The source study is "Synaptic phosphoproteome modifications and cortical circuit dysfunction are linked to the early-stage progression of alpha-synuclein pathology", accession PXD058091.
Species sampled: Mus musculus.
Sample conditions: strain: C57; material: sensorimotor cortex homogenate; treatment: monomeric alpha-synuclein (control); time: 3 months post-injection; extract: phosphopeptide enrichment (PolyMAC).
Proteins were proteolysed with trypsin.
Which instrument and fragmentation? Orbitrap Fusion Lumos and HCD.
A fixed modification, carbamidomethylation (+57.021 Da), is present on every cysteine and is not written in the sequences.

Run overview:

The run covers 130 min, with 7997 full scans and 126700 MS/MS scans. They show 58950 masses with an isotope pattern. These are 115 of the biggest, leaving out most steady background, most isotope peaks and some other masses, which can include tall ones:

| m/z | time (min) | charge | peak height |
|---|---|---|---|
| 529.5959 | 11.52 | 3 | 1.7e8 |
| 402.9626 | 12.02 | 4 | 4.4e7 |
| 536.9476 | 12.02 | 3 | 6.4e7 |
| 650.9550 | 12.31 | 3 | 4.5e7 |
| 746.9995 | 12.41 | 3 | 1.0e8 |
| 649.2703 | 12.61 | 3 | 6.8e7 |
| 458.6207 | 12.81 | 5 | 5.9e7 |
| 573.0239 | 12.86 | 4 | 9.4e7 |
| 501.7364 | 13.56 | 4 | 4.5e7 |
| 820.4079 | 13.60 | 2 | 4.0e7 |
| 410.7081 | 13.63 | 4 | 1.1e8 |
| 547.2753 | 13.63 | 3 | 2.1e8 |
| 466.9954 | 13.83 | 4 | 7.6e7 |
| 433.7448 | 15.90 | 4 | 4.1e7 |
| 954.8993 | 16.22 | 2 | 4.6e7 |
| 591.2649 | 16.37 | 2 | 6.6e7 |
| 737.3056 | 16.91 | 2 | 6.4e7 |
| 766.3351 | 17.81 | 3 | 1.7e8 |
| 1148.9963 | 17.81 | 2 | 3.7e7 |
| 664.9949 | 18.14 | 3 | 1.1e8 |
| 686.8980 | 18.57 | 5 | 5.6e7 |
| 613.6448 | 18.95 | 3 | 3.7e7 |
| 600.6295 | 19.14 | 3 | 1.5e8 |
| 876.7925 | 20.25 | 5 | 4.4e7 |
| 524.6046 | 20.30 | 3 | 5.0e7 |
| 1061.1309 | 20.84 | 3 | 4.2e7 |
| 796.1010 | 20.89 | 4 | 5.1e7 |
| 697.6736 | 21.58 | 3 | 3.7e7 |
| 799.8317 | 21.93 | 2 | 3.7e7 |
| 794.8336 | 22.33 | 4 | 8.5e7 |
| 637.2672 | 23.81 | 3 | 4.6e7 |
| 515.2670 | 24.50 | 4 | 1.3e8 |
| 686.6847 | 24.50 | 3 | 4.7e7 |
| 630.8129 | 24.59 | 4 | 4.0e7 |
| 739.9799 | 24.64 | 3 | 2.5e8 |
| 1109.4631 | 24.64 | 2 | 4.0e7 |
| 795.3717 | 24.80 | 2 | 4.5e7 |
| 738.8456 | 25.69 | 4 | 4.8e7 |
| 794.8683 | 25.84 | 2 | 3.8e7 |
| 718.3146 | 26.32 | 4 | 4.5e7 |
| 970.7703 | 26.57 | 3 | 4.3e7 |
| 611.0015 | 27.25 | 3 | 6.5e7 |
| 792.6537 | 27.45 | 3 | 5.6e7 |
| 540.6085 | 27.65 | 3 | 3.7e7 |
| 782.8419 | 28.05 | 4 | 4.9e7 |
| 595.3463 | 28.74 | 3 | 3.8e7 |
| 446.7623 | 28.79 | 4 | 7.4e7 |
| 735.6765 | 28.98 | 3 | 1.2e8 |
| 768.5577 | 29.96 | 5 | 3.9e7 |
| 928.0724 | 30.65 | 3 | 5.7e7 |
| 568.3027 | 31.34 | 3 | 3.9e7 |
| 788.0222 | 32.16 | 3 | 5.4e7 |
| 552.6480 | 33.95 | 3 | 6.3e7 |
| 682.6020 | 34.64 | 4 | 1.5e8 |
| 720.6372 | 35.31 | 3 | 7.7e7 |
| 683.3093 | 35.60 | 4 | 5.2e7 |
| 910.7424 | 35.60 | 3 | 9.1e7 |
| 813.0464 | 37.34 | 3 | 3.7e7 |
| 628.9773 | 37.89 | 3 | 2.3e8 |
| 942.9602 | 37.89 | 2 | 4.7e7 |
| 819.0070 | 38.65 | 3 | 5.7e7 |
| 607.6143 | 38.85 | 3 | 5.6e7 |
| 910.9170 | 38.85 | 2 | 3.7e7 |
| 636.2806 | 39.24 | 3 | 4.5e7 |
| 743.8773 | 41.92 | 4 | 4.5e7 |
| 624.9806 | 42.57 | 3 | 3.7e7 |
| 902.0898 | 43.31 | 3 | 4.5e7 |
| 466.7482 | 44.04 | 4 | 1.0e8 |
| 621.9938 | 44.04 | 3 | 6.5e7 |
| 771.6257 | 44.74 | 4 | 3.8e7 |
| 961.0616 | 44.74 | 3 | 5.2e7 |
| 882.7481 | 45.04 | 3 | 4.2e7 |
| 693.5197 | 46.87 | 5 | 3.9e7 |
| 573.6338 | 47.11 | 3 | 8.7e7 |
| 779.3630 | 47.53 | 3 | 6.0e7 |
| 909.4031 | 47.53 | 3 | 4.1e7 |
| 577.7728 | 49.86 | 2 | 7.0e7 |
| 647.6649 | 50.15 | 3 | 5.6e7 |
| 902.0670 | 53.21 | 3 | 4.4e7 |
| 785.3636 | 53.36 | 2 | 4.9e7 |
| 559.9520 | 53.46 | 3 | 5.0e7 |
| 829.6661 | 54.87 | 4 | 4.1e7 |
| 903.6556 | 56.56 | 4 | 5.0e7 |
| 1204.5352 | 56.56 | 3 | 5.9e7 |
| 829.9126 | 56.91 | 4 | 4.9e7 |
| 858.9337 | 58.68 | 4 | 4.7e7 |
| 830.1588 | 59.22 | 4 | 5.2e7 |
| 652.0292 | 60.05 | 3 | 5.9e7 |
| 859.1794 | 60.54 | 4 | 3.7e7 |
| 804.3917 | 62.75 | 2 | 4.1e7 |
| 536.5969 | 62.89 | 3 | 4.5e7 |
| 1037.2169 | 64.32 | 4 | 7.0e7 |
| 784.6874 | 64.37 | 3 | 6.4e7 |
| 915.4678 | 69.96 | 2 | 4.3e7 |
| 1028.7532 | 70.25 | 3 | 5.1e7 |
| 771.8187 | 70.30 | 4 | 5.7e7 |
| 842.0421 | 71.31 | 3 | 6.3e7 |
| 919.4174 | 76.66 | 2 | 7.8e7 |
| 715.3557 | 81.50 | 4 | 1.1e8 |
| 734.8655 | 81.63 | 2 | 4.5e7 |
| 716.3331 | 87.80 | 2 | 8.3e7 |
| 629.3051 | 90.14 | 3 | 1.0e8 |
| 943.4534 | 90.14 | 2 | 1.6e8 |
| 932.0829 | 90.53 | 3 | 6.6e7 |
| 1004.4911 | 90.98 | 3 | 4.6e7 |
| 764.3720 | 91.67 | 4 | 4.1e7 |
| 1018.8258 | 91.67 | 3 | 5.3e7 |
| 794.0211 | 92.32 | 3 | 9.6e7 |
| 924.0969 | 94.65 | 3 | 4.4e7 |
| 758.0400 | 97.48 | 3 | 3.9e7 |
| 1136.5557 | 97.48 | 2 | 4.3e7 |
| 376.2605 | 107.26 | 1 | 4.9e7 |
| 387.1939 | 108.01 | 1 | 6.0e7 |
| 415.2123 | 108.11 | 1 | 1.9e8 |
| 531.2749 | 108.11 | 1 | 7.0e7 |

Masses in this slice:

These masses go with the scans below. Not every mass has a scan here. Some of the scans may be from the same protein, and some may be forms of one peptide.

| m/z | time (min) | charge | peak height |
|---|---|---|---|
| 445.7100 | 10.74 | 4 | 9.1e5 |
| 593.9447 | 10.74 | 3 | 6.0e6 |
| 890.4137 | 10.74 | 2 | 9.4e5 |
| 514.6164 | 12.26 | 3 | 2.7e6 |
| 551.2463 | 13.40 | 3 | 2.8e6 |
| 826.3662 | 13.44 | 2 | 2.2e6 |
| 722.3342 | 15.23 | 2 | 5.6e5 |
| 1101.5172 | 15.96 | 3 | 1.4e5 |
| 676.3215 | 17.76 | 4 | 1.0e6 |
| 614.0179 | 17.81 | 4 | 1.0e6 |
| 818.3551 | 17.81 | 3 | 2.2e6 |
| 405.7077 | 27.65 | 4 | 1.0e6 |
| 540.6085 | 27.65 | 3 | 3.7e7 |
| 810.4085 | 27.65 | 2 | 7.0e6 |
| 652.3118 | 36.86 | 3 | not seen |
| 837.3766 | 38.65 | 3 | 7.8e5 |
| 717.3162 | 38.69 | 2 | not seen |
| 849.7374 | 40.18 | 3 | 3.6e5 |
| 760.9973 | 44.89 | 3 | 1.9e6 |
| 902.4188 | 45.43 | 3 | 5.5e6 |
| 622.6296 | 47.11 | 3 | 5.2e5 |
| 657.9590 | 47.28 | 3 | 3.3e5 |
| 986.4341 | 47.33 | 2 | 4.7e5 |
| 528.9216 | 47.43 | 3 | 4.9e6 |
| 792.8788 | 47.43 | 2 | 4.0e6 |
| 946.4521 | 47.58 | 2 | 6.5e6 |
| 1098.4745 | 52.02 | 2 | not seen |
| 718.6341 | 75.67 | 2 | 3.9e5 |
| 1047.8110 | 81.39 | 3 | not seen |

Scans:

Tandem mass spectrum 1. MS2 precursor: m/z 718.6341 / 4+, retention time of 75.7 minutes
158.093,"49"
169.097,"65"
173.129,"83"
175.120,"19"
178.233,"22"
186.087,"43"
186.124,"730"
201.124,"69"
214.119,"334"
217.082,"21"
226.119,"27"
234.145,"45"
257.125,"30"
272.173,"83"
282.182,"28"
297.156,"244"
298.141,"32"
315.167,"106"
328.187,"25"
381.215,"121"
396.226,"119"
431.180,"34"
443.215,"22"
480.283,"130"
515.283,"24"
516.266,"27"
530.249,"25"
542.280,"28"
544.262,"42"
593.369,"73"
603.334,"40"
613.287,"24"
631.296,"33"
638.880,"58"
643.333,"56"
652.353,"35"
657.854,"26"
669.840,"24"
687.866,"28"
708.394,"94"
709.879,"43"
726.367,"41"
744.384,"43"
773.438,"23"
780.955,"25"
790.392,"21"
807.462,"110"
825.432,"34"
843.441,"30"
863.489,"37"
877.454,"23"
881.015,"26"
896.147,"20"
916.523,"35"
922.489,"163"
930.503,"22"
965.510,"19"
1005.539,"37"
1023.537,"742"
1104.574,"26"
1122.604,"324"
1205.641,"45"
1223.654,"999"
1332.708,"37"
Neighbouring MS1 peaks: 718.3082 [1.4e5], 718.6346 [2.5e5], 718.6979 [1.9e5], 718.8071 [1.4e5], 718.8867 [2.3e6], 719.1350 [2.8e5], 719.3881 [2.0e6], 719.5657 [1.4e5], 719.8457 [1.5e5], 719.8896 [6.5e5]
Fragment annotation: -
Leading candidate: unassigned

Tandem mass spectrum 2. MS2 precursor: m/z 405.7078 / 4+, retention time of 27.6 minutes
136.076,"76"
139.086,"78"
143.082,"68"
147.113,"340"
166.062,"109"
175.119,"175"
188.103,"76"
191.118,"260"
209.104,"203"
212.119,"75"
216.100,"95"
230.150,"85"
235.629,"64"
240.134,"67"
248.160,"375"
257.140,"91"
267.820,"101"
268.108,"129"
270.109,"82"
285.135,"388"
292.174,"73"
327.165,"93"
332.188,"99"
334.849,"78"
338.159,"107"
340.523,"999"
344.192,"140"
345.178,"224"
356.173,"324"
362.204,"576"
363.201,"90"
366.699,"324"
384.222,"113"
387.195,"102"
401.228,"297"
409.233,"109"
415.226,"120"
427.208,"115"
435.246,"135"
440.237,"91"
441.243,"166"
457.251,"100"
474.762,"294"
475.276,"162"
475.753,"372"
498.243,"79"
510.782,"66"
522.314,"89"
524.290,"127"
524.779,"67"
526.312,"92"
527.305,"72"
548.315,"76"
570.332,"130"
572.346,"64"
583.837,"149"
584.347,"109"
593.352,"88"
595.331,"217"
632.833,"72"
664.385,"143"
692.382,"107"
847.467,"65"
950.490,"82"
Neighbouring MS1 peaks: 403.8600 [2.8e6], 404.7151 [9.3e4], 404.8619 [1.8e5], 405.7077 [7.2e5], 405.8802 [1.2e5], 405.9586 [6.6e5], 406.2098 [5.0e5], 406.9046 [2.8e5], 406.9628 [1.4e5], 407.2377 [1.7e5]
Fragment annotation: y1 +K = 147.113, y2 +T = 248.160, y3 +N = 362.204, y5 +PI = 572.346, y11++ = 632.833, b3 +AFH = 356.173, b4 +A = 427.208, b5 +A = 498.243, b7++ +LR = 384.222, b8++ +N = 441.243, y2-H2O = 230.150, y3-H2O = 344.192, y3-NH3 = 345.178, y10-H3PO4++ = 548.315, y11-H3PO4++ = 583.837, b3-H2O = 338.159, b9-H3PO4 = 950.490, b9-H3PO4++ = 475.753, a2 = 191.118
Leading candidate: AFHAALRNS[+79.9663]PINTK (confident)
Source protein: Actin-related protein 2/3 complex subunit 5-like protein (Arpc5l, Q9D898)

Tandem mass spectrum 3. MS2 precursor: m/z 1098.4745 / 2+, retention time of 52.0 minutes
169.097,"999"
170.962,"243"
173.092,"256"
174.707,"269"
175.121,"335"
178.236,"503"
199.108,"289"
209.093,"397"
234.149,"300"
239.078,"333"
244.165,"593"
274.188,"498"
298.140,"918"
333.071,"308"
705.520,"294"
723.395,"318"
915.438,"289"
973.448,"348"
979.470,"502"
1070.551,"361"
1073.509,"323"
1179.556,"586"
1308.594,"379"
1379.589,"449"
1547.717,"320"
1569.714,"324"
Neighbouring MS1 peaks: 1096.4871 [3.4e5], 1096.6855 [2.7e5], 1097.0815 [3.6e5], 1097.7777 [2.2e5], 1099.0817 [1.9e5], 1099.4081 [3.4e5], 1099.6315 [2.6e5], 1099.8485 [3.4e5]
Fragment annotation: y2 +PK = 244.165, y11 = 979.470, y13 +AE = 1179.556, y14 +E = 1308.594, y17 +PAA = 1547.717, b2 +PA = 169.097, b3 +E = 298.140
Leading candidate: PAEPSS[+79.9663]PAAEAEGASASSTSSPK (likely); alternatively PAEPS[+79.9663]SPAAEAEGASASSTSSPK (unlikely)
Source protein: Myristoylated alanine-rich C-kinase substrate (Marcks, P26645)

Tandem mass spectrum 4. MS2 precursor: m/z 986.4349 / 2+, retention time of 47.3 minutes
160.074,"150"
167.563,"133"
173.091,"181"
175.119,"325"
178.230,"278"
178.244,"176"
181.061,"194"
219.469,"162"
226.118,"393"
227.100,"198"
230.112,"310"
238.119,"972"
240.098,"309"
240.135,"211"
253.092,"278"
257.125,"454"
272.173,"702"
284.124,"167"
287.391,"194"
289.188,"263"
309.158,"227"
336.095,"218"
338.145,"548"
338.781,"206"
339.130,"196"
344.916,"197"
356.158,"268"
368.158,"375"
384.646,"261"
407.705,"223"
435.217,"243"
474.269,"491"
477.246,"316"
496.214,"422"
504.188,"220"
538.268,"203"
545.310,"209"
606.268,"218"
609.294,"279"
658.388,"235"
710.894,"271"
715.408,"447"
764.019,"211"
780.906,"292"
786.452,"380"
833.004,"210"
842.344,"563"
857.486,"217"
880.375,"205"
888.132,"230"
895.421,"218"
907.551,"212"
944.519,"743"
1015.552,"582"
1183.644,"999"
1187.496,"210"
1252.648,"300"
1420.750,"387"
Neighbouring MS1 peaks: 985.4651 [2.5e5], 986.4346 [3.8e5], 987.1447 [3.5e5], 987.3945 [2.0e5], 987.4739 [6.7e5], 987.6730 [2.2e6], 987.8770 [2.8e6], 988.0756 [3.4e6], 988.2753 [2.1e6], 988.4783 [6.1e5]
Fragment annotation: y3 +AAK = 289.188, y5 +GQ = 474.269, y6 +A = 545.310, y7 +L = 658.388, y8 +G = 715.408, y9 +A = 786.452, y10 +A = 857.486, y11 +S = 944.519, y12 +A = 1015.552, y14 +PA = 1183.644, y17-H3PO4 = 1420.750, b4-H3PO4 = 356.158, internal AAS = 230.112, internal APA = 240.135, internal AGQ = 257.125, internal S[+79.9663]AP = 336.095, internal PAS[+79.9663]PA = 504.188
Leading candidate: QSS[+79.9663]APAS[+79.9663]PAASAAGLAGQAAK (possible); alternatively QS[+79.9663]SAPAS[+79.9663]PAASAAGLAGQAAK (possible)
Source protein: Calcium/calmodulin-dependent protein kinase II gamma (Camk2g, A0A286YCW8)

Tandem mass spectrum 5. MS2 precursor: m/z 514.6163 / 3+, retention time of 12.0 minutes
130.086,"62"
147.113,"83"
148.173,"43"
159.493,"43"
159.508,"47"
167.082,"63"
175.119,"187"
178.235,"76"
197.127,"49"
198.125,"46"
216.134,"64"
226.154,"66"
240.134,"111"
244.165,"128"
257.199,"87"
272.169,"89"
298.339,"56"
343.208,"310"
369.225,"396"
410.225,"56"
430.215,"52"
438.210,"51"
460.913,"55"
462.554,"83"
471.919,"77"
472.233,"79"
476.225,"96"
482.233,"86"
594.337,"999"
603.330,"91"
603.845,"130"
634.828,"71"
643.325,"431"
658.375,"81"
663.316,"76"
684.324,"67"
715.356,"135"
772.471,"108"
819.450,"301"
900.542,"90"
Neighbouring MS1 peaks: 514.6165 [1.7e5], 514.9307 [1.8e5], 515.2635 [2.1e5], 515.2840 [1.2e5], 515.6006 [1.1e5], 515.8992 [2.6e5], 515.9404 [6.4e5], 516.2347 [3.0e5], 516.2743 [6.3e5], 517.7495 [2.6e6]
Fragment annotation: y1 +R = 175.119, y2 +P = 272.169, y3 +P = 369.225, y11++ = 643.325, y12+++ +K = 471.919, b2 +KK = 257.199, y11-H3PO4++ = 594.337, internal PV = 197.127, internal KP = 226.154
Leading candidate: KKPNATRPVT[+79.9663]PPR (likely); alternatively KKPNAT[+79.9663]RPVTPPR (unlikely)
Source protein: Serine/threonine-protein phosphatase PP1-gamma catalytic subunit (Ppp1cc, P63087)

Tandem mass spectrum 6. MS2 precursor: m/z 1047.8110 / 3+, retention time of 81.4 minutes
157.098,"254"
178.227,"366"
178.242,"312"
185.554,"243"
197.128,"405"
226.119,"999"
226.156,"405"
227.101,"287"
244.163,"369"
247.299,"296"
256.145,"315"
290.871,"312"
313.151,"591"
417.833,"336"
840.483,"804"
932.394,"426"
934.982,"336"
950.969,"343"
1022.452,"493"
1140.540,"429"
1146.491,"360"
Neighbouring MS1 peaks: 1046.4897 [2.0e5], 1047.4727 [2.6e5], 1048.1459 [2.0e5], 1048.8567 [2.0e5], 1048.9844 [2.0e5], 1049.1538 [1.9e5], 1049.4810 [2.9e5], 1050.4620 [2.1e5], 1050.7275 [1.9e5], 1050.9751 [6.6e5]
Fragment annotation: -
Leading candidate: no peptide assigned

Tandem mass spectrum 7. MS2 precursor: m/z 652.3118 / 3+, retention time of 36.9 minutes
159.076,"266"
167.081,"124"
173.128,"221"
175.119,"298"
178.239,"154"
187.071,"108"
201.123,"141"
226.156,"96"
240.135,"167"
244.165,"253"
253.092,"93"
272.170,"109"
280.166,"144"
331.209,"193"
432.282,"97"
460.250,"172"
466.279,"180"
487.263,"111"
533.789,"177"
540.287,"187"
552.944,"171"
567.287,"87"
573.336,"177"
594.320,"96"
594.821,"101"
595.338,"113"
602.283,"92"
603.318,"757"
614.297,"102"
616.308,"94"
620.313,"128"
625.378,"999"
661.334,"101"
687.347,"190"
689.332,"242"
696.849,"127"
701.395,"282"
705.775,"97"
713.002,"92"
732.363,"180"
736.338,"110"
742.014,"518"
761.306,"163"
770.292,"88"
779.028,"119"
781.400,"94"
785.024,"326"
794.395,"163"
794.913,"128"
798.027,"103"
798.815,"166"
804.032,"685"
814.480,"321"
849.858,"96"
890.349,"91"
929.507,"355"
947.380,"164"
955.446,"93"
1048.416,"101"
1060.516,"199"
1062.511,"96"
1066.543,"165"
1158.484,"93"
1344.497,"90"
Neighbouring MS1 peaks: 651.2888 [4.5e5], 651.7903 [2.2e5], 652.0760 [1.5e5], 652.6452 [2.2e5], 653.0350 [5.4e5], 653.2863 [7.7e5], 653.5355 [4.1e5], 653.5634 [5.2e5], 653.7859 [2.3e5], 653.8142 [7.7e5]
Fragment annotation: y1 +R = 175.119, y5 = 487.263, y6 +E = 616.308, y7 +A = 687.347, y14++ = 689.332, y16++ +PL = 794.395, b2 +SL = 201.123, a2 = 173.128
Leading candidate: SLS[+79.9663]PLSGTTDTKAESPAGR (probable)
Source protein: Apoptotic chromatin condensation inducer in the nucleus (Acin1, Q9JIX8)

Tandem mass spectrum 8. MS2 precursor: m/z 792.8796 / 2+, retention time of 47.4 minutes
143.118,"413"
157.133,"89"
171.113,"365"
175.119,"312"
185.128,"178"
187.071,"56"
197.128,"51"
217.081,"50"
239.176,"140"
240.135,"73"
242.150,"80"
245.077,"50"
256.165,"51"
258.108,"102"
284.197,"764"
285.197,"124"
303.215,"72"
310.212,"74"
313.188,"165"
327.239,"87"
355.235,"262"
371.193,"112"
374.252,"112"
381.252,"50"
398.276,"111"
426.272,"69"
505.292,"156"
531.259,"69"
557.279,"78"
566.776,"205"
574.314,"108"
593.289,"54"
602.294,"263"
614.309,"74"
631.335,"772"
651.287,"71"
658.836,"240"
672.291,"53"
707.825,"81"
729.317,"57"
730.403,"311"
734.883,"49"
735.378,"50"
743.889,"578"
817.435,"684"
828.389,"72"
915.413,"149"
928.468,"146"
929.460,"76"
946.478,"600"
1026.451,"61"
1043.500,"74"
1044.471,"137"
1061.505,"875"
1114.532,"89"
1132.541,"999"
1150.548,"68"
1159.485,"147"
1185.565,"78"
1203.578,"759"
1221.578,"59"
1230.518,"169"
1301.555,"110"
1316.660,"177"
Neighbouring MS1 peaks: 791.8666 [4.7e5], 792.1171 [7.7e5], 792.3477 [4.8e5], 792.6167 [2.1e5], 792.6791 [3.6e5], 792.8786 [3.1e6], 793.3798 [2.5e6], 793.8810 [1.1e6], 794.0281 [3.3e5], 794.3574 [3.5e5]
Fragment annotation: y1 +R = 175.119, y2 +K = 303.215, y3 +A = 374.252, y4 +M = 505.292, y5 +S[+79.9663] = 672.291, y6 +G = 729.317, y7 +V = 828.389, y8 +S = 915.413, y10 +DE = 1159.485, y11 +A = 1230.518, y12 +A = 1301.555, y12++ = 651.287, y13++ +L = 707.825, b2 +GI = 171.113, b3 +L = 284.197, b4 +A = 355.235, b5 +A = 426.272, y5-H3PO4 = 574.314, y6-H3PO4 = 631.335, y7-H3PO4 = 730.403, y8-H3PO4 = 817.435, y9-H3PO4 = 946.478, y9-H2O = 1026.451, y10-H3PO4 = 1061.505, y10-H3PO4++ = 531.259, y11-H3PO4 = 1132.541, y11-H3PO4++ = 566.776, y12-H3PO4 = 1203.578, y12-H3PO4++ = 602.294, y13-H3PO4 = 1316.660, y13-H3PO4++ = 658.836, a2 = 143.118, a4 = 327.239, a5 = 398.276, parent-H3PO4++ = 743.889, internal LA-CO = 157.133, internal LA = 185.128, internal AD = 187.071, internal ES = 217.081, internal DE = 245.077, internal LAA = 256.165, internal AAD = 258.108, internal LAAD = 371.193
Leading candidate: GILAADESVGS[+79.9663]MAKR (confident)
Source protein: Fructose-bisphosphate aldolase C (Aldoc, P05063)

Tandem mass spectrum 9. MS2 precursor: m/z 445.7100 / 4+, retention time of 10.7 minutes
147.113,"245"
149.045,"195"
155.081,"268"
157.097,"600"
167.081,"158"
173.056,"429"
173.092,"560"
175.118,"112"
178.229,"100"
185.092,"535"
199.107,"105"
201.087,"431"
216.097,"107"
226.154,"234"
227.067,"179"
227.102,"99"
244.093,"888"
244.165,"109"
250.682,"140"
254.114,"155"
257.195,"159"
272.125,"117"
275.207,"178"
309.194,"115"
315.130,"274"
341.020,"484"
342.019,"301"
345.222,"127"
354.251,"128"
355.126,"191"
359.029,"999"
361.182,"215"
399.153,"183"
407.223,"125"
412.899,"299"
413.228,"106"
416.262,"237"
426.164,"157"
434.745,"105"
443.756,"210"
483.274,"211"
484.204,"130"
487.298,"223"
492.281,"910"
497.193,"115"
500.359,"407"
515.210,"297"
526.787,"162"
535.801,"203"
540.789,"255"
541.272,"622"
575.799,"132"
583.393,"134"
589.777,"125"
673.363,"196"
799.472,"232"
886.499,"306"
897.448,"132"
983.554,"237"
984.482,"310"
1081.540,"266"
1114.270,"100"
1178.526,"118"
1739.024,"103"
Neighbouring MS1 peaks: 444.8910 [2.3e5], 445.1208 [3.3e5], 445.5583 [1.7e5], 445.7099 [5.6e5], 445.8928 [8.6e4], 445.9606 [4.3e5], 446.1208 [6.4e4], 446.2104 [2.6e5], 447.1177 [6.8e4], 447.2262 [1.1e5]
Fragment annotation: y1 +K = 147.113, y2 +K = 275.207, y4 +PK = 500.359, y4++ = 250.682, y7 +SET[+79.9663] = 897.448, y8 +S = 984.482, y9 +P = 1081.540, y9++ = 541.272, y9+++ = 361.182, b2 +AE = 201.087, b6 = 515.210, y5-H3PO4 = 583.393, y7-H3PO4 = 799.472, y8-H3PO4 = 886.499, y8-H3PO4++ = 443.756, y9-H3PO4 = 983.554, y9-H3PO4++ = 492.281, y10-H3PO4++ = 535.801, b4-H2O = 355.126, b5-H2O = 426.164, b6-H2O = 497.193, a2 = 173.092, internal DGA = 244.093, internal SPS-H2O = 254.114, internal SPS = 272.125, internal DGAA = 315.130, internal PKK = 354.251
Leading candidate: AEDGAAPSPSSET[+79.9663]PKKK (probable); alternatively AEDGAAPSPSS[+79.9663]ETPKKK (unlikely)
Source protein: Myristoylated alanine-rich C-kinase substrate (Marcks, P26645)

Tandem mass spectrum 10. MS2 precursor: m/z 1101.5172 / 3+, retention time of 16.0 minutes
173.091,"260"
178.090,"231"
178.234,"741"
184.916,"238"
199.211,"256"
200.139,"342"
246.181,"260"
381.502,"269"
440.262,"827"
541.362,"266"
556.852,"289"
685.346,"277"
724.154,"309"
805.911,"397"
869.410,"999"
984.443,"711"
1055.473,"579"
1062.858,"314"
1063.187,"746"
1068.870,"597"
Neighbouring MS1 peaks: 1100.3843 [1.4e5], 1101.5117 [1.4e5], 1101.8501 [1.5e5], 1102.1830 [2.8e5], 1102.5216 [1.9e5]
Fragment annotation: y2 +VK = 246.181, y4 +GH = 440.262, y8 = 869.410, b2 +TA = 173.091, b14++ = 685.346, b17++ +AAV = 805.911
Leading candidate: TAAKGEATAERPGEAAVAS[+79.9663]SPSKANGQEN[+0.9840]GHVK picked at isotope +1 (possible)
Source protein: Myristoylated alanine-rich C-kinase substrate (Marcks, P26645), if the peptide is right

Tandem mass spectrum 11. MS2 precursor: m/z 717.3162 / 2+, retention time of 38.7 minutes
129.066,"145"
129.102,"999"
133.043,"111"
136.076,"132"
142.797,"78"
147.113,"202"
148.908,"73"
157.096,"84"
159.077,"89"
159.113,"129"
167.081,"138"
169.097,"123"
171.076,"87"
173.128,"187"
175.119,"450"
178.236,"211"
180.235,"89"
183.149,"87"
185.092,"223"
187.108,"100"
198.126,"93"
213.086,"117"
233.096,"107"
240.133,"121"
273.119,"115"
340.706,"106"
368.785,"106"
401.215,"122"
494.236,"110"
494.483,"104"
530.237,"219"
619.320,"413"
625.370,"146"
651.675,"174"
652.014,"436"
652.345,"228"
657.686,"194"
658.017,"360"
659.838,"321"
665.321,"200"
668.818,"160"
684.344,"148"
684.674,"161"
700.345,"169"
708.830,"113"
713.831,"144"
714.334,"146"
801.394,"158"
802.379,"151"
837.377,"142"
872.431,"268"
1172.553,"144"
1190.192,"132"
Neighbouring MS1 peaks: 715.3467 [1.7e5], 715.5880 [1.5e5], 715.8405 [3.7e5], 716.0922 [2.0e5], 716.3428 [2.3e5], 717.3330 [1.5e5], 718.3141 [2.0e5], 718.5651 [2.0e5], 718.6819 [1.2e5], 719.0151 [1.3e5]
Fragment annotation: -
Leading candidate: unidentified

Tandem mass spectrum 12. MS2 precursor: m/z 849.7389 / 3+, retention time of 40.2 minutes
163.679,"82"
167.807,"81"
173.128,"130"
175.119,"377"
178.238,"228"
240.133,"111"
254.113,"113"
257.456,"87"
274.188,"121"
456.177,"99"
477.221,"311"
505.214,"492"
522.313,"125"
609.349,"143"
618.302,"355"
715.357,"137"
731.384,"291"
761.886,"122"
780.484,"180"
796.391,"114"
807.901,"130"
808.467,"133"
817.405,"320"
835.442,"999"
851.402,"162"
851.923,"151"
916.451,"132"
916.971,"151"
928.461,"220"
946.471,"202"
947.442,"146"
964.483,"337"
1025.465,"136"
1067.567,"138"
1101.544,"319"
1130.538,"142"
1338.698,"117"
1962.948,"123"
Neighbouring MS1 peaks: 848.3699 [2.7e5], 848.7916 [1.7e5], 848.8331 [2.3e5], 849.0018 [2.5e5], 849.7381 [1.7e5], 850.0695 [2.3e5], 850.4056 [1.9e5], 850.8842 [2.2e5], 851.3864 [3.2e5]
Fragment annotation: y1 +R = 175.119, y4 +PHL = 522.313, y5 +S = 609.349, y7 +PE = 835.442, y8 +E = 964.483, y9 +H = 1101.544, b4 = 505.214, b5 +L = 618.302, b6 +L = 731.384, b8 +QS = 946.471, y16-H3PO4++ = 916.451, b8-H2O = 928.461, b14-H3PO4++ = 807.901, a4 = 477.221
Leading candidate: [-17.0265]-QQQHLLQSPVS[+79.9663]HHEPESPHLR (likely); alternatively [-17.0265]-QQQHLLQS[+79.9663]PVSHHEPESPHLR (unlikely)
Source protein: Brefeldin A-inhibited guanine nucleotide-exchange protein 1 (Arfgef1, G3X9K3)

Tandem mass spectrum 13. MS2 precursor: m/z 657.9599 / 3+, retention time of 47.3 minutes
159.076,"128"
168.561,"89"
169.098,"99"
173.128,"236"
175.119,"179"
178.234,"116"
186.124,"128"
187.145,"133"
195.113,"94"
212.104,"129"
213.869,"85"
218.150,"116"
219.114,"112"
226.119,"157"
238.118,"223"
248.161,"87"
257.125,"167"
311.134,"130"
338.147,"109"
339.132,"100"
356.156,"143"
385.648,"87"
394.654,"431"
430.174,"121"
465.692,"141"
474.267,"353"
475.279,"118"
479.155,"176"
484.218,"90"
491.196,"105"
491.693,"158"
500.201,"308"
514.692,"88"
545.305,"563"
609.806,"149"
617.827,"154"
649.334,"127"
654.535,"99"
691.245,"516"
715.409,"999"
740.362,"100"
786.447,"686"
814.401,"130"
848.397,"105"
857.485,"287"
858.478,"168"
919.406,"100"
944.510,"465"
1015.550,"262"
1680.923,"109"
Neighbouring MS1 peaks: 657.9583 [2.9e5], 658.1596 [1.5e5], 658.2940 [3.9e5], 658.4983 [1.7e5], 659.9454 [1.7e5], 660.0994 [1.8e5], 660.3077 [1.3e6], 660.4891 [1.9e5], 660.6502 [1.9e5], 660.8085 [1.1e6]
Fragment annotation: y2 +AK = 218.150, y5 +GQA = 474.267, y6 +A = 545.305, y8 +GL = 715.409, y9 +A = 786.447, y10 +A = 857.485, y11 +S = 944.510, y12 +A = 1015.550, b4-H3PO4 = 356.156, b7-H3PO4 = 691.245, internal AS = 159.076, internal AP = 169.098, internal AGQ = 257.125
Leading candidate: QSS[+79.9663]APAS[+79.9663]PAASAAGLAGQAAK (possible); alternatively QS[+79.9663]SAPAS[+79.9663]PAASAAGLAGQAAK (possible)
Source protein: Calcium/calmodulin-dependent protein kinase II gamma (Camk2g, A0A286YCW8)

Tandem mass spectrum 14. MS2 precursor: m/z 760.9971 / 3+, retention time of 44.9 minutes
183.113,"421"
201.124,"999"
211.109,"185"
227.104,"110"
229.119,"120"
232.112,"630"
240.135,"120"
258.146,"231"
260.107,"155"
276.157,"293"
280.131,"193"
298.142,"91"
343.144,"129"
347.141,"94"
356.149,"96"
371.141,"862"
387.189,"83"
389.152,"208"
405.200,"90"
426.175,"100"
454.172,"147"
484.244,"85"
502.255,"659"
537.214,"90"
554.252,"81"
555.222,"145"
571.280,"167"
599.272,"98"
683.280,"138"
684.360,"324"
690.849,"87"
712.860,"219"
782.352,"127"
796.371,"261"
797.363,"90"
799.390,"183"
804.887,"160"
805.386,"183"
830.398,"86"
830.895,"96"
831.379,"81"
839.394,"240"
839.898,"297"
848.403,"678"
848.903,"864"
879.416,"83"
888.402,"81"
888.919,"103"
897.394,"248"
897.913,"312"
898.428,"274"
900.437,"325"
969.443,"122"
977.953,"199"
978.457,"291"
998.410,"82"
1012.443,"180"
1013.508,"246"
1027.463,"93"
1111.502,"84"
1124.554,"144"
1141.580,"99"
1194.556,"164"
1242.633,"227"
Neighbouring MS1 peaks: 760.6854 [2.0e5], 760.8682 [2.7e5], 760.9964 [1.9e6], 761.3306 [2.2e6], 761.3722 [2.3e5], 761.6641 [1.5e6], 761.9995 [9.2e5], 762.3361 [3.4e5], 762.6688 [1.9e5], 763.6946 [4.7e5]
Fragment annotation: y2 +EK = 276.157, y3 +E = 405.200, y4 +P = 502.255, y6 +LS[+79.9663] = 782.352, y8 +TD = 998.410, y9 +L = 1111.502, y16++ = 897.394, b2 +EV = 229.119, b3 +C = 389.152, y2-H2O = 258.146, y3-H2O = 387.189, y4-H2O = 484.244, y5-H3PO4 = 571.280, y6-H3PO4 = 684.360, y7-H3PO4 = 799.390, y8-H3PO4 = 900.437, y9-H3PO4 = 1013.508, y10-H3PO4 = 1141.580, y11-H3PO4 = 1242.633, y15-H3PO4++ = 804.887, y16-H3PO4++ = 848.403, y18-H3PO4++ = 977.953, b2-H2O = 211.109, b3-H2O = 371.141, a2 = 201.124, internal PE = 227.104, internal VC-CO = 232.112, internal VC = 260.107, internal CVS = 347.141, internal PEE = 356.149, y15-H3PO4++ isotope = 805.386, y16-H3PO4++ isotope = 848.903, y18-H3PO4++ isotope = 978.457
Leading candidate: EVCVSGGDHTQLTDLS[+79.9663]PEEK (confident)
Source protein: A-kinase anchor protein 12 (Akap12, Q9WTQ5)

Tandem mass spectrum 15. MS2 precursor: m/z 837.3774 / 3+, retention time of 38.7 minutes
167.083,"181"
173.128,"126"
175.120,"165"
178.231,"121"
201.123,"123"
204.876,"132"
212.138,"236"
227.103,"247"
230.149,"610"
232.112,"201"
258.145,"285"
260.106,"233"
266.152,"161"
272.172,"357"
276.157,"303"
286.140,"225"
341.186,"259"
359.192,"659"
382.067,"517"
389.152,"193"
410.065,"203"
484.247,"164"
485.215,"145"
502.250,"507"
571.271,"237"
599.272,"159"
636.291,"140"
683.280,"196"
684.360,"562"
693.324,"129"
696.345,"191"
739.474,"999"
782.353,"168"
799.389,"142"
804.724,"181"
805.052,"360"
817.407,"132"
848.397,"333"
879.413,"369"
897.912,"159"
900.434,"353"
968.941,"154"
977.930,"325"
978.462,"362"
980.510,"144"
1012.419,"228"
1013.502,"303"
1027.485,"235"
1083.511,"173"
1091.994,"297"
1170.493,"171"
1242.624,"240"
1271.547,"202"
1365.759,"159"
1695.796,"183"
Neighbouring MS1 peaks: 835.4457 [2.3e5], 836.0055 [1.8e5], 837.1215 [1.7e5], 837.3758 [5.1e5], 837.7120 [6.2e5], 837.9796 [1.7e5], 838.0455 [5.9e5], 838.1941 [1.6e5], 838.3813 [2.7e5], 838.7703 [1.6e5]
Fragment annotation: y2 +EK = 276.157, y4 +PE = 502.250, b2 +TK = 230.149, b3 +E = 359.192, b12 = 1271.547, b12++ = 636.291, y2-H2O = 258.145, y4-H2O = 484.247, y4-NH3 = 485.215, y5-H3PO4 = 571.271, y5-H3PO4++ = 286.140, y6-H3PO4 = 684.360, y7-H3PO4 = 799.389, y9-H3PO4 = 1013.502, y11-H3PO4 = 1242.624, y16-H3PO4 = 1695.796, y16-H3PO4++ = 848.397, y17-H3PO4++ = 897.912, y18-H3PO4++ = 977.930, y19-H3PO4++ = 1027.485, y20-H3PO4++ = 1091.994, b2-H2O = 212.138, b3-H2O = 341.186, b9-H2O = 900.434, parent-H3PO4+++ = 804.724, internal PE = 227.103, internal VC-CO = 232.112, internal VC = 260.106, parent-H3PO4+++ isotope = 805.052
Leading candidate: TKEVCVSGGDHTQLTDLS[+79.9663]PEEK (confident)
Source protein: A-kinase anchor protein 12 (Akap12, Q9WTQ5)

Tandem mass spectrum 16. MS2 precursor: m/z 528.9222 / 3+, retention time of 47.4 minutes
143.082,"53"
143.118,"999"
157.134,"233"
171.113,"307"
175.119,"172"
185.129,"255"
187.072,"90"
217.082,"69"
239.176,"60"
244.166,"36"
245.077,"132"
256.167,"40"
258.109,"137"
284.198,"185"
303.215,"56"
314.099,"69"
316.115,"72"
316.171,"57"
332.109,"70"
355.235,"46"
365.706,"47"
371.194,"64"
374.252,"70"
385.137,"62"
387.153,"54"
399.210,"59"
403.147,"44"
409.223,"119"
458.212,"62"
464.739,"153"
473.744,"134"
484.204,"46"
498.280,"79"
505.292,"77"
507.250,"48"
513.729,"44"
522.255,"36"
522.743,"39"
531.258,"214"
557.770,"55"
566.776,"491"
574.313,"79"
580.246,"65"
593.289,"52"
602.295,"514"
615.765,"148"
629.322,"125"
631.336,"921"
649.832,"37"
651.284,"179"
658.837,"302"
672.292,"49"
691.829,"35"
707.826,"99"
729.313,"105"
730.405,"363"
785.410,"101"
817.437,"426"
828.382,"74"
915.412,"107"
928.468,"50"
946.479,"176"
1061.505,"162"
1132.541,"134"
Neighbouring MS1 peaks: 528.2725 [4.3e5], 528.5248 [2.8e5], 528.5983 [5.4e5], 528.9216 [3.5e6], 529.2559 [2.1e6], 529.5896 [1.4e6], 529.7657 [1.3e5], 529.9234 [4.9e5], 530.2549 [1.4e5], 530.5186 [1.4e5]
Same neutral mass as scan 8, at another charge and at about the same time. Shared peaks include scan 8's y3, y4, y5, y6, y7, y8, y12++ and y13++.
Fragment annotation: y1 +R = 175.119, y2 +K = 303.215, y3 +A = 374.252, y4 +M = 505.292, y5 +S[+79.9663] = 672.292, y6 +G = 729.313, y7 +V = 828.382, y8 +S = 915.412, y8++ = 458.212, y10++ +DE = 580.246, y11++ +A = 615.765, y12++ +A = 651.284, y13++ +L = 707.826, b2 +GI = 171.113, b3 +L = 284.198, b4 +A = 355.235, y5-H3PO4 = 574.313, y6-H3PO4 = 631.336, y6-H3PO4++ = 316.171, y7-H3PO4 = 730.405, y7-H3PO4++ = 365.706, y8-H3PO4 = 817.437, y8-H3PO4++ = 409.223, y9-H3PO4 = 946.479, y9-H3PO4++ = 473.744, y9-H2O++ = 513.729, y10-H3PO4 = 1061.505, y10-H3PO4++ = 531.258, y11-H3PO4 = 1132.541, y11-H3PO4++ = 566.776, y12-H3PO4++ = 602.295, y13-H3PO4++ = 658.837, a2 = 143.118, internal AA = 143.082, internal AD = 187.072, internal ES = 217.082, internal DE = 245.077, internal LAA = 256.167, internal AAD = 258.109, internal DES-H2O = 314.099, internal ADE = 316.115, internal DES = 332.109, internal LAAD = 371.194, internal AADE = 387.153, internal ADES = 403.147
Leading candidate: GILAADESVGS[+79.9663]MAKR (confident)
Source protein: Fructose-bisphosphate aldolase C (Aldoc, P05063)
Probable co-eluting peptide: LAQENGWGVMVSHR, charge 3, m/z 528.60; its peaks: b2 = 185.129, y3 = 399.210, y4 = 498.280, y5 = 629.322, y7 = 785.410

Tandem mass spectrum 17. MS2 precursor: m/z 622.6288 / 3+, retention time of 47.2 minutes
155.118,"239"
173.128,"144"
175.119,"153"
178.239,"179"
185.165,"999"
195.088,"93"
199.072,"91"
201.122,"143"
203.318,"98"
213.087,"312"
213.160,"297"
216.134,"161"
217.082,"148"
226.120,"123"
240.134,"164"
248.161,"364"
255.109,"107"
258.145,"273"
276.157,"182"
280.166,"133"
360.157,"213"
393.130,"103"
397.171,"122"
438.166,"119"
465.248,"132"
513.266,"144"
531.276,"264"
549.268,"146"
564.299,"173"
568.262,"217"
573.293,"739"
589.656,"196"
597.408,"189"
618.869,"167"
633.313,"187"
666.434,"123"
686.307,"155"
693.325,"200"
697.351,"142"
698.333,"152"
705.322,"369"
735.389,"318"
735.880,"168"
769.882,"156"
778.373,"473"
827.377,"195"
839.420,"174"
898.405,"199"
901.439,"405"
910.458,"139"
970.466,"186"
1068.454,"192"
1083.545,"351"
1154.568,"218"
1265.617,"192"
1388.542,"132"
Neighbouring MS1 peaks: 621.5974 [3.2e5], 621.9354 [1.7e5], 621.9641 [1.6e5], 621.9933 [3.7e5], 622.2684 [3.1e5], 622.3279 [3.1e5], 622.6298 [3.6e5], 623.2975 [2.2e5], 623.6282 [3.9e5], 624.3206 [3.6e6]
Fragment annotation: y2 +EK = 276.157, y4 +YE = 568.262, y5 +H = 705.322, y7 +PV = 901.439, y8 +S[+79.9663] = 1068.454, y14++ = 827.377, b2 +VL = 213.160, y2-H2O = 258.145, y8-H3PO4 = 970.466, y9-H3PO4 = 1083.545, y10-H3PO4 = 1154.568, y14-H3PO4++ = 778.373, a2 = 185.165
Leading candidate: VLGSQEALS[+79.9663]PVHYEEK (confident)
Source protein: Amine oxidase [flavin-containing] A (Maoa, Q64133)

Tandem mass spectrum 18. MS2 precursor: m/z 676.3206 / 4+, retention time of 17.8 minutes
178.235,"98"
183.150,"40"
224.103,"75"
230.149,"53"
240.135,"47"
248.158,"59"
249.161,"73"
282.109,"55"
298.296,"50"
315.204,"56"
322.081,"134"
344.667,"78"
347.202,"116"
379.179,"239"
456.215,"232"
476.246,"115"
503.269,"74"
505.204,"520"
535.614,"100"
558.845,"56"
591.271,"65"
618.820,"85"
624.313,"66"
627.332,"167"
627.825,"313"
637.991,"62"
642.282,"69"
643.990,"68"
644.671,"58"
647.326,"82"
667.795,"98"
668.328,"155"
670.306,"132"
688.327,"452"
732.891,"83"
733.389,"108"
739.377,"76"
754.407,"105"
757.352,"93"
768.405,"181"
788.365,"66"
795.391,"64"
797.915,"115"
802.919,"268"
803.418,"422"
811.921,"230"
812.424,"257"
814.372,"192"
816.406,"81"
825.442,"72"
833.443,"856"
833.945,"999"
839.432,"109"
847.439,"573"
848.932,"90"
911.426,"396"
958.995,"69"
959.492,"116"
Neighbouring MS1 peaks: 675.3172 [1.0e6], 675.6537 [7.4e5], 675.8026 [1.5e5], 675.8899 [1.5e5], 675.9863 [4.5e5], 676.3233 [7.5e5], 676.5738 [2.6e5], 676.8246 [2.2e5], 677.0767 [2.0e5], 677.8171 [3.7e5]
Fragment annotation: y3 +TAR = 347.202, y4 +E = 476.246, y5 +D = 591.271, y6 +P = 688.327, y6++ = 344.667, y9++ +PGS[+79.9663] = 505.204, b16++ = 732.891, b17++ +A = 768.405, b18++ +S = 811.921, b19++ +A = 847.439, y6-H2O = 670.306, y7-H3PO4 = 757.352, y7-H3PO4++ = 379.179, y8-H3PO4 = 814.372, y9-H3PO4 = 911.426, y9-H3PO4++ = 456.215, b18-H2O++ = 802.919, b18-NH3++ = 803.418, b22-H3PO4++ = 958.995, internal PGS[+79.9663] = 322.081, b16++ isotope = 733.389, b18++ isotope = 812.424, b22-H3PO4++ isotope = 959.492
Leading candidate: KGGALREERPGAAGGGASAPGS[+79.9663]PDETAR (probable)
Source protein: Protocadherin-8 (Pcdh8, Q7TSK3)

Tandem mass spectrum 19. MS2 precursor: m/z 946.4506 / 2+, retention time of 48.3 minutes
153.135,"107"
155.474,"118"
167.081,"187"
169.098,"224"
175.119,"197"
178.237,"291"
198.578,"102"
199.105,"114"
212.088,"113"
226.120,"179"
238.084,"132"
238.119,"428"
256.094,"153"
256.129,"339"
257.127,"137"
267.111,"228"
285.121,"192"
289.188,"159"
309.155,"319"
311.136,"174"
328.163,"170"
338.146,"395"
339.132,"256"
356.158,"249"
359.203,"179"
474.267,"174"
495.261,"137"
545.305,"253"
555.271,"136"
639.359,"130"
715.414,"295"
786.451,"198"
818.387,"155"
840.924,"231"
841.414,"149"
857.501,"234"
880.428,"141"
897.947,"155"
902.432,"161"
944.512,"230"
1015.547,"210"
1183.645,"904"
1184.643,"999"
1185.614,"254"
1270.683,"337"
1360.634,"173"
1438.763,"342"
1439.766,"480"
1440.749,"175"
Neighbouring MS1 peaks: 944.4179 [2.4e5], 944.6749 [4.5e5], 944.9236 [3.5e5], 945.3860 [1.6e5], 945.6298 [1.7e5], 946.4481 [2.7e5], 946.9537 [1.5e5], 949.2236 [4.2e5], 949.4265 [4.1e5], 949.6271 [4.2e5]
Fragment annotation: y3 +AAK = 289.188, y5 +GQ = 474.267, y6 +A = 545.305, y8 +GL = 715.414, y9 +A = 786.451, y10 +A = 857.501, y11 +S = 944.512, y12 +A = 1015.547, y14 +PA = 1183.645, y15 +S = 1270.683, y17 +PA = 1438.763, b3-H3PO4 = 285.121, b4-H3PO4 = 356.158, internal PAS-H2O = 238.119, internal PAS = 256.129, internal AGQ = 257.127, internal AGQA = 328.163, y14 isotope = 1184.643, y17 isotope = 1439.766
Leading candidate: QSS[+79.9663]APASPAASAAGLAGQAAK (likely); alternatively QS[+79.9663]SAPASPAASAAGLAGQAAK (unlikely)
Source protein: Calcium/calmodulin-dependent protein kinase II gamma (Camk2g, A0A286YCW8)

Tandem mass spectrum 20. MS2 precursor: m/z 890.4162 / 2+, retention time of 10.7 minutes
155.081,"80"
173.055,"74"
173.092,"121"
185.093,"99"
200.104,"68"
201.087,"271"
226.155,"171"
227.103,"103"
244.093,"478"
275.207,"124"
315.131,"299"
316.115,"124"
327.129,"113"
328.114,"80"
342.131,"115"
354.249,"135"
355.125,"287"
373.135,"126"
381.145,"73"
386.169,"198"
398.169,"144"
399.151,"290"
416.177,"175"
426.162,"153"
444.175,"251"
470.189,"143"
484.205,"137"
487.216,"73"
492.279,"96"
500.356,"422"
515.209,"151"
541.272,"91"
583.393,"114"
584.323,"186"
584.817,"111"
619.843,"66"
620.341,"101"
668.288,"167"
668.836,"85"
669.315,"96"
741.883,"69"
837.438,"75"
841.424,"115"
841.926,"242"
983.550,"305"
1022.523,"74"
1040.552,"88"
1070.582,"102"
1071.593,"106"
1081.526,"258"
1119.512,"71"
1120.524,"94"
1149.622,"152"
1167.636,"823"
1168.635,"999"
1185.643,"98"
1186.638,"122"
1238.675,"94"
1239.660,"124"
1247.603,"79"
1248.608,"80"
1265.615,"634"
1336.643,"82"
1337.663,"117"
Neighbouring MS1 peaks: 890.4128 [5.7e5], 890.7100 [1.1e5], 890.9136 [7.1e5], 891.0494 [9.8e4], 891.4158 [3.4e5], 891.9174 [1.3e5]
The same neutral mass as scan 9, in a different charge state and at about the same time. Shared peaks include that scan's b2, b6, y2, y4, y9 and y9++.
Fragment annotation: y2 +KK = 275.207, y4 +PK = 500.356, y9 = 1081.526, y9++ = 541.272, y11 +PS = 1265.615, y12 +A = 1336.643, y12++ = 668.836, b2 +AE = 201.087, b3 +D = 316.115, b4 +G = 373.135, b5 +A = 444.175, b6 +A = 515.209, y5-H3PO4 = 583.393, y9-H3PO4 = 983.550, y9-H3PO4++ = 492.279, y10-H3PO4 = 1070.582, y11-H3PO4 = 1167.636, y11-H2O = 1247.603, y11-NH3 = 1248.608, y11-H3PO4++ = 584.323, y12-H3PO4 = 1238.675, y12-H3PO4++ = 619.843, b4-H2O = 355.125, b5-H2O = 426.162, a2 = 173.092, a5 = 416.177, a6 = 487.216, parent-H3PO4++ = 841.424, internal DG = 173.055, internal PS = 185.093, internal GAA = 200.104, internal PK = 226.155, internal DGA = 244.093, internal DGAA = 315.131, internal PKK = 354.249, y12-H3PO4++ isotope = 620.341, y10-H3PO4 isotope = 1071.593, y11-H3PO4 isotope = 1168.635
Leading candidate: AEDGAAPSPSSET[+79.9663]PKKK (probable); alternatively AEDGAAPSPSS[+79.9663]ETPKKK (unlikely); alternatively AEDGAAPSPS[+79.9663]SETPKKK (unlikely)
Source protein: Myristoylated alanine-rich C-kinase substrate (Marcks, P26645)

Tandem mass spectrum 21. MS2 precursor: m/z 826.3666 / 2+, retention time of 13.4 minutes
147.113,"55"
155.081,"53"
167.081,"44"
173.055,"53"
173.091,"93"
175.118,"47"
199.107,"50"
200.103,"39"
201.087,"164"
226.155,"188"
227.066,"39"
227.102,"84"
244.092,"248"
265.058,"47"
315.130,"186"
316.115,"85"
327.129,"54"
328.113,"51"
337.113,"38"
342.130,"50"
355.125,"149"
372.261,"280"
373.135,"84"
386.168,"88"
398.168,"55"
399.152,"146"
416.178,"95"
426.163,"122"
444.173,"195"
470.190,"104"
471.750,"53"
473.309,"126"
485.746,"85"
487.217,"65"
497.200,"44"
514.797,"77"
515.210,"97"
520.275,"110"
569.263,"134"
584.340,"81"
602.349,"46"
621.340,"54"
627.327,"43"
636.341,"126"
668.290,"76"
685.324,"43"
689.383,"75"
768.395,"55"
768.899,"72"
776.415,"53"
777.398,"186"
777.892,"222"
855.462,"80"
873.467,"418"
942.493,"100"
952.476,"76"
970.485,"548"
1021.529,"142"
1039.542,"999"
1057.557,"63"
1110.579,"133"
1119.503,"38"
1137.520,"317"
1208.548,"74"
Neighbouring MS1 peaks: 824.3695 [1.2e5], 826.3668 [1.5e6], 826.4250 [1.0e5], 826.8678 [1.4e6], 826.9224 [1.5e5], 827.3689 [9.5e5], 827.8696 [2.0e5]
Against scan 9, this peptide measures about 128.09 Da lighter. The peaks in common include scan 9's b2, b6 and y1. Moved by the same mass: scan 9's y4 to 372.261 (y3 here).
Fragment annotation: y1 +K = 147.113, y3 +PK = 372.261, y4 +T = 473.309, y5 +E = 602.349, y6 +S = 689.383, y7 +S = 776.415, y8 +P = 873.467, y10 +PS[+79.9663] = 1137.520, y10++ = 569.263, y11 +A = 1208.548, b2 +AE = 201.087, b3 +D = 316.115, b4 +G = 373.135, b5 +A = 444.173, b6 +A = 515.210, y5-H2O = 584.340, y8-H2O = 855.462, y9-H3PO4 = 942.493, y9-H3PO4++ = 471.750, y10-H3PO4 = 1039.542, y10-H2O = 1119.503, y10-H3PO4++ = 520.275, y11-H3PO4 = 1110.579, b4-H2O = 355.125, b5-H2O = 426.163, b6-H2O = 497.200, a2 = 173.091, a5 = 416.178, a6 = 487.217, internal DG = 173.055, internal TP = 199.107, internal GAA = 200.103, internal PK = 226.155, internal DGA = 244.092, internal PS[+79.9663] = 265.058, internal DGAA = 315.130
Leading candidate: AEDGAAPS[+79.9663]PSSETPKK (confident)
Source protein: Myristoylated alanine-rich C-kinase substrate (Marcks, P26645)

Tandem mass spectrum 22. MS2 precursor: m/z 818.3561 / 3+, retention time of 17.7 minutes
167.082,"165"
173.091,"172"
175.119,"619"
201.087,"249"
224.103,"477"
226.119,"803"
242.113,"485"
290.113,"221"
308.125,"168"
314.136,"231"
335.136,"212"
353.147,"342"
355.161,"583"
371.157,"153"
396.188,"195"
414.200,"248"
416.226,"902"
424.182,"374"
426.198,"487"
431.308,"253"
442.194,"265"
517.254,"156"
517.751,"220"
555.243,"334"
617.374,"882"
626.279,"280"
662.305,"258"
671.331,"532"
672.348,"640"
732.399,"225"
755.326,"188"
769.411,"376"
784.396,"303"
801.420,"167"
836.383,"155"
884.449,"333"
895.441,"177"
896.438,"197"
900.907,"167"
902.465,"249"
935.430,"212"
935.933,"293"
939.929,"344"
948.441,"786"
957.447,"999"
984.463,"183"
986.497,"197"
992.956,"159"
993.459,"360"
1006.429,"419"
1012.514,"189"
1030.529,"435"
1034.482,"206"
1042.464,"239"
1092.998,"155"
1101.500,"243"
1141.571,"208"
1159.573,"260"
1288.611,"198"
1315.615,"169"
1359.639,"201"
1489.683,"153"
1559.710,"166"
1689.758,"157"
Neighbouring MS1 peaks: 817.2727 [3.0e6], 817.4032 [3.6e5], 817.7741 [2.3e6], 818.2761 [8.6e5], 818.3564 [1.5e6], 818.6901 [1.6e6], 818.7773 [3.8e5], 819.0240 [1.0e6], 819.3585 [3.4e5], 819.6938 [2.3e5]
Fragment annotation: y1 +R = 175.119, y3 +KK = 431.308, y5 +GE = 617.374, y6 +D = 732.399, y18++ = 1006.429, b3 +GPS = 242.113, b4 +E = 371.157, b5 +A = 442.194, y7-H3PO4 = 801.420, y8-H3PO4 = 902.465, y10-H3PO4 = 1030.529, y11-H3PO4 = 1159.573, y12-H3PO4 = 1288.611, y13-H3PO4 = 1359.639, y18-H3PO4++ = 957.447, y19-H3PO4++ = 992.956, b3-H2O = 224.103, b4-H2O = 353.147, b5-H2O = 424.182, a5 = 414.200, internal PSE = 314.136, internal PQE = 355.161, internal EAPQ = 426.198, internal PQEAE = 555.243, internal PQEAEA = 626.279, y19-H3PO4++ isotope = 993.459
Leading candidate: GPSEAPQEAEAEEGATS[+79.9663]DGEKKR (probable); alternatively GPSEAPQEAEAEEGAT[+79.9663]SDGEKKR (unlikely)
Source protein: A-kinase anchor protein 12 (Akap12, Q9WTQ5)

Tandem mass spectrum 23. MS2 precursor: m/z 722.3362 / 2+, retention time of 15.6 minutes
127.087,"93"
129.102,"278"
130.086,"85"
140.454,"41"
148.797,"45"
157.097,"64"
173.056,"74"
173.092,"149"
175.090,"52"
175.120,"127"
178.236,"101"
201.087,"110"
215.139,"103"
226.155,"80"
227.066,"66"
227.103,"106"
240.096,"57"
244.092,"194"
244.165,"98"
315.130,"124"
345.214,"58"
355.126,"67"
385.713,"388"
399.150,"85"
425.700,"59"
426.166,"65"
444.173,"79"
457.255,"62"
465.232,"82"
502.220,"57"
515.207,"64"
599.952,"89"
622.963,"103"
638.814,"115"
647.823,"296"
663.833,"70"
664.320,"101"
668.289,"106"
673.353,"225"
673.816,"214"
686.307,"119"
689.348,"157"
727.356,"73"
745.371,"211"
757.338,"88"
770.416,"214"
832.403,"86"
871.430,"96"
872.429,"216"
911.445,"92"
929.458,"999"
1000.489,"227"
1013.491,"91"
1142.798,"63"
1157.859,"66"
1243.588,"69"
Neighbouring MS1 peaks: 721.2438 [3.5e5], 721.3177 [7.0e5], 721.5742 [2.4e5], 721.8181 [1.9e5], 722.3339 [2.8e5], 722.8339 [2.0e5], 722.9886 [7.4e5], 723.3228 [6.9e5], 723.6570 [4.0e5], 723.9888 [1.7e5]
Against scan 21, this peptide measures about 208.06 Da lighter. The peaks in common include that scan's b2, b5 and b6. Shifted by that mass, divided by the ion's charge: scan 21's y10 to 929.458 (y9 here), y10++ to 465.232 (y9++ here), y11 to 1000.489 (y10 here).
Fragment annotation: y2 +PK = 244.165, y3 +T = 345.214, y7 = 745.371, y8 +S = 832.403, y9 +P = 929.458, y9++ = 465.232, y10 +A = 1000.489, y13 +DGA = 1243.588, b2 +AE = 201.087, b5 +DGA = 444.173, b6 +A = 515.207, y1-H2O = 129.102, y1-NH3 = 130.086, y2-H2O = 226.155, y7-H2O = 727.356, y9-H2O = 911.445, b4-H2O = 355.126, b5-H2O = 426.166, a2 = 173.092, internal DGA = 244.092, internal DGAA = 315.130
Leading candidate: AEDGAAPSPSSETPK (confident)
Source protein: Myristoylated alanine-rich C-kinase substrate (Marcks, P26645)

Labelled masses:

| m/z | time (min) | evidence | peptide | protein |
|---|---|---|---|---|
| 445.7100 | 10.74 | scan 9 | AEDGAAPSPSSET[+79.9663]PKKK (site uncertain) | Marcks |
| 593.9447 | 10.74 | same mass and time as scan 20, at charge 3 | AEDGAAPSPSSET[+79.9663]PKKK (site uncertain) | Marcks |
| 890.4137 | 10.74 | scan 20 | AEDGAAPSPSSET[+79.9663]PKKK (site uncertain) | Marcks |
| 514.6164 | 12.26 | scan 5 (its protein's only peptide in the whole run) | KKPNATRPVT[+79.9663]PPR (site uncertain) | Ppp1cc (rests on one peptide) |
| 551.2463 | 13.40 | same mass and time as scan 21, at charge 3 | AEDGAAPS[+79.9663]PSSETPKK | Marcks |
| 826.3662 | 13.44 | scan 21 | AEDGAAPS[+79.9663]PSSETPKK | Marcks |
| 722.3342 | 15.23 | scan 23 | AEDGAAPSPSSETPK | Marcks |
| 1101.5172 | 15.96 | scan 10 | TAAKGEATAERPGEAAVAS[+79.9663]SPSKANGQEN[+0.9840]GHVK picked at isotope +1 (uncertain) | Marcks, if the peptide is right |
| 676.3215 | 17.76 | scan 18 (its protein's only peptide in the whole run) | KGGALREERPGAAGGGASAPGS[+79.9663]PDETAR | Pcdh8 (rests on one peptide) |
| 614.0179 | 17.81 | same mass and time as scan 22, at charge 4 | GPSEAPQEAEAEEGATS[+79.9663]DGEKKR (site uncertain) | Akap12 |
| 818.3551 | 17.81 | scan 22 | GPSEAPQEAEAEEGATS[+79.9663]DGEKKR (site uncertain) | Akap12 |
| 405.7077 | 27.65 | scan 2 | AFHAALRNS[+79.9663]PINTK | Arpc5l |
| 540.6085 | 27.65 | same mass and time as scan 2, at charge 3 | AFHAALRNS[+79.9663]PINTK | Arpc5l |
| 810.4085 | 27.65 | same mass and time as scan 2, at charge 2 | AFHAALRNS[+79.9663]PINTK | Arpc5l |
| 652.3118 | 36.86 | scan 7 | SLS[+79.9663]PLSGTTDTKAESPAGR | Acin1 |
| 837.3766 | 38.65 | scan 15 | TKEVCVSGGDHTQLTDLS[+79.9663]PEEK | Akap12 |
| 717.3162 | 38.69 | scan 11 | unlabelled | - |
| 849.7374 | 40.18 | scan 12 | [-17.0265]-QQQHLLQSPVS[+79.9663]HHEPESPHLR (site uncertain) | Arfgef1 |
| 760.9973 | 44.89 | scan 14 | EVCVSGGDHTQLTDLS[+79.9663]PEEK | Akap12 |
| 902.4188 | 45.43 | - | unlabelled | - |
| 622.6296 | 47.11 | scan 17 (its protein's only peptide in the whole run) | VLGSQEALS[+79.9663]PVHYEEK | Maoa (rests on one peptide) |
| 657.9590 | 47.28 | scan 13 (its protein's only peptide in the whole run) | QSS[+79.9663]APAS[+79.9663]PAASAAGLAGQAAK (site uncertain) | Camk2g (rests on one peptide) |
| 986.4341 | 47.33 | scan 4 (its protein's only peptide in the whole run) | QSS[+79.9663]APAS[+79.9663]PAASAAGLAGQAAK (site uncertain) | Camk2g (rests on one peptide) |
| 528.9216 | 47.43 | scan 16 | GILAADESVGS[+79.9663]MAKR | Aldoc |
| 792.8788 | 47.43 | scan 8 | GILAADESVGS[+79.9663]MAKR | Aldoc |
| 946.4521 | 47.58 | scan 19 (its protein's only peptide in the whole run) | QSS[+79.9663]APASPAASAAGLAGQAAK (site uncertain) | Camk2g (rests on one peptide) |
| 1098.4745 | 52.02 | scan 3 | PAEPSS[+79.9663]PAAEAEGASASSTSSPK (site uncertain) | Marcks |
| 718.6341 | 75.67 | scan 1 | unlabelled | - |
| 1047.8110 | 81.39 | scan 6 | unlabelled | - |

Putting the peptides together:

- Scans 3, 9, 20, 21 and 23: 4 peptides of Myristoylated alanine-rich C-kinase substrate (Marcks, P26645). These scans cover residues 108-147 of its 309 residues. Scan 10 may belong here too.
- Scans 14, 15 and 22: 3 peptides of A-kinase anchor protein 12 (Akap12, Q9WTQ5). These scans cover residues 450-471 and 568-590 of its 1684 residues.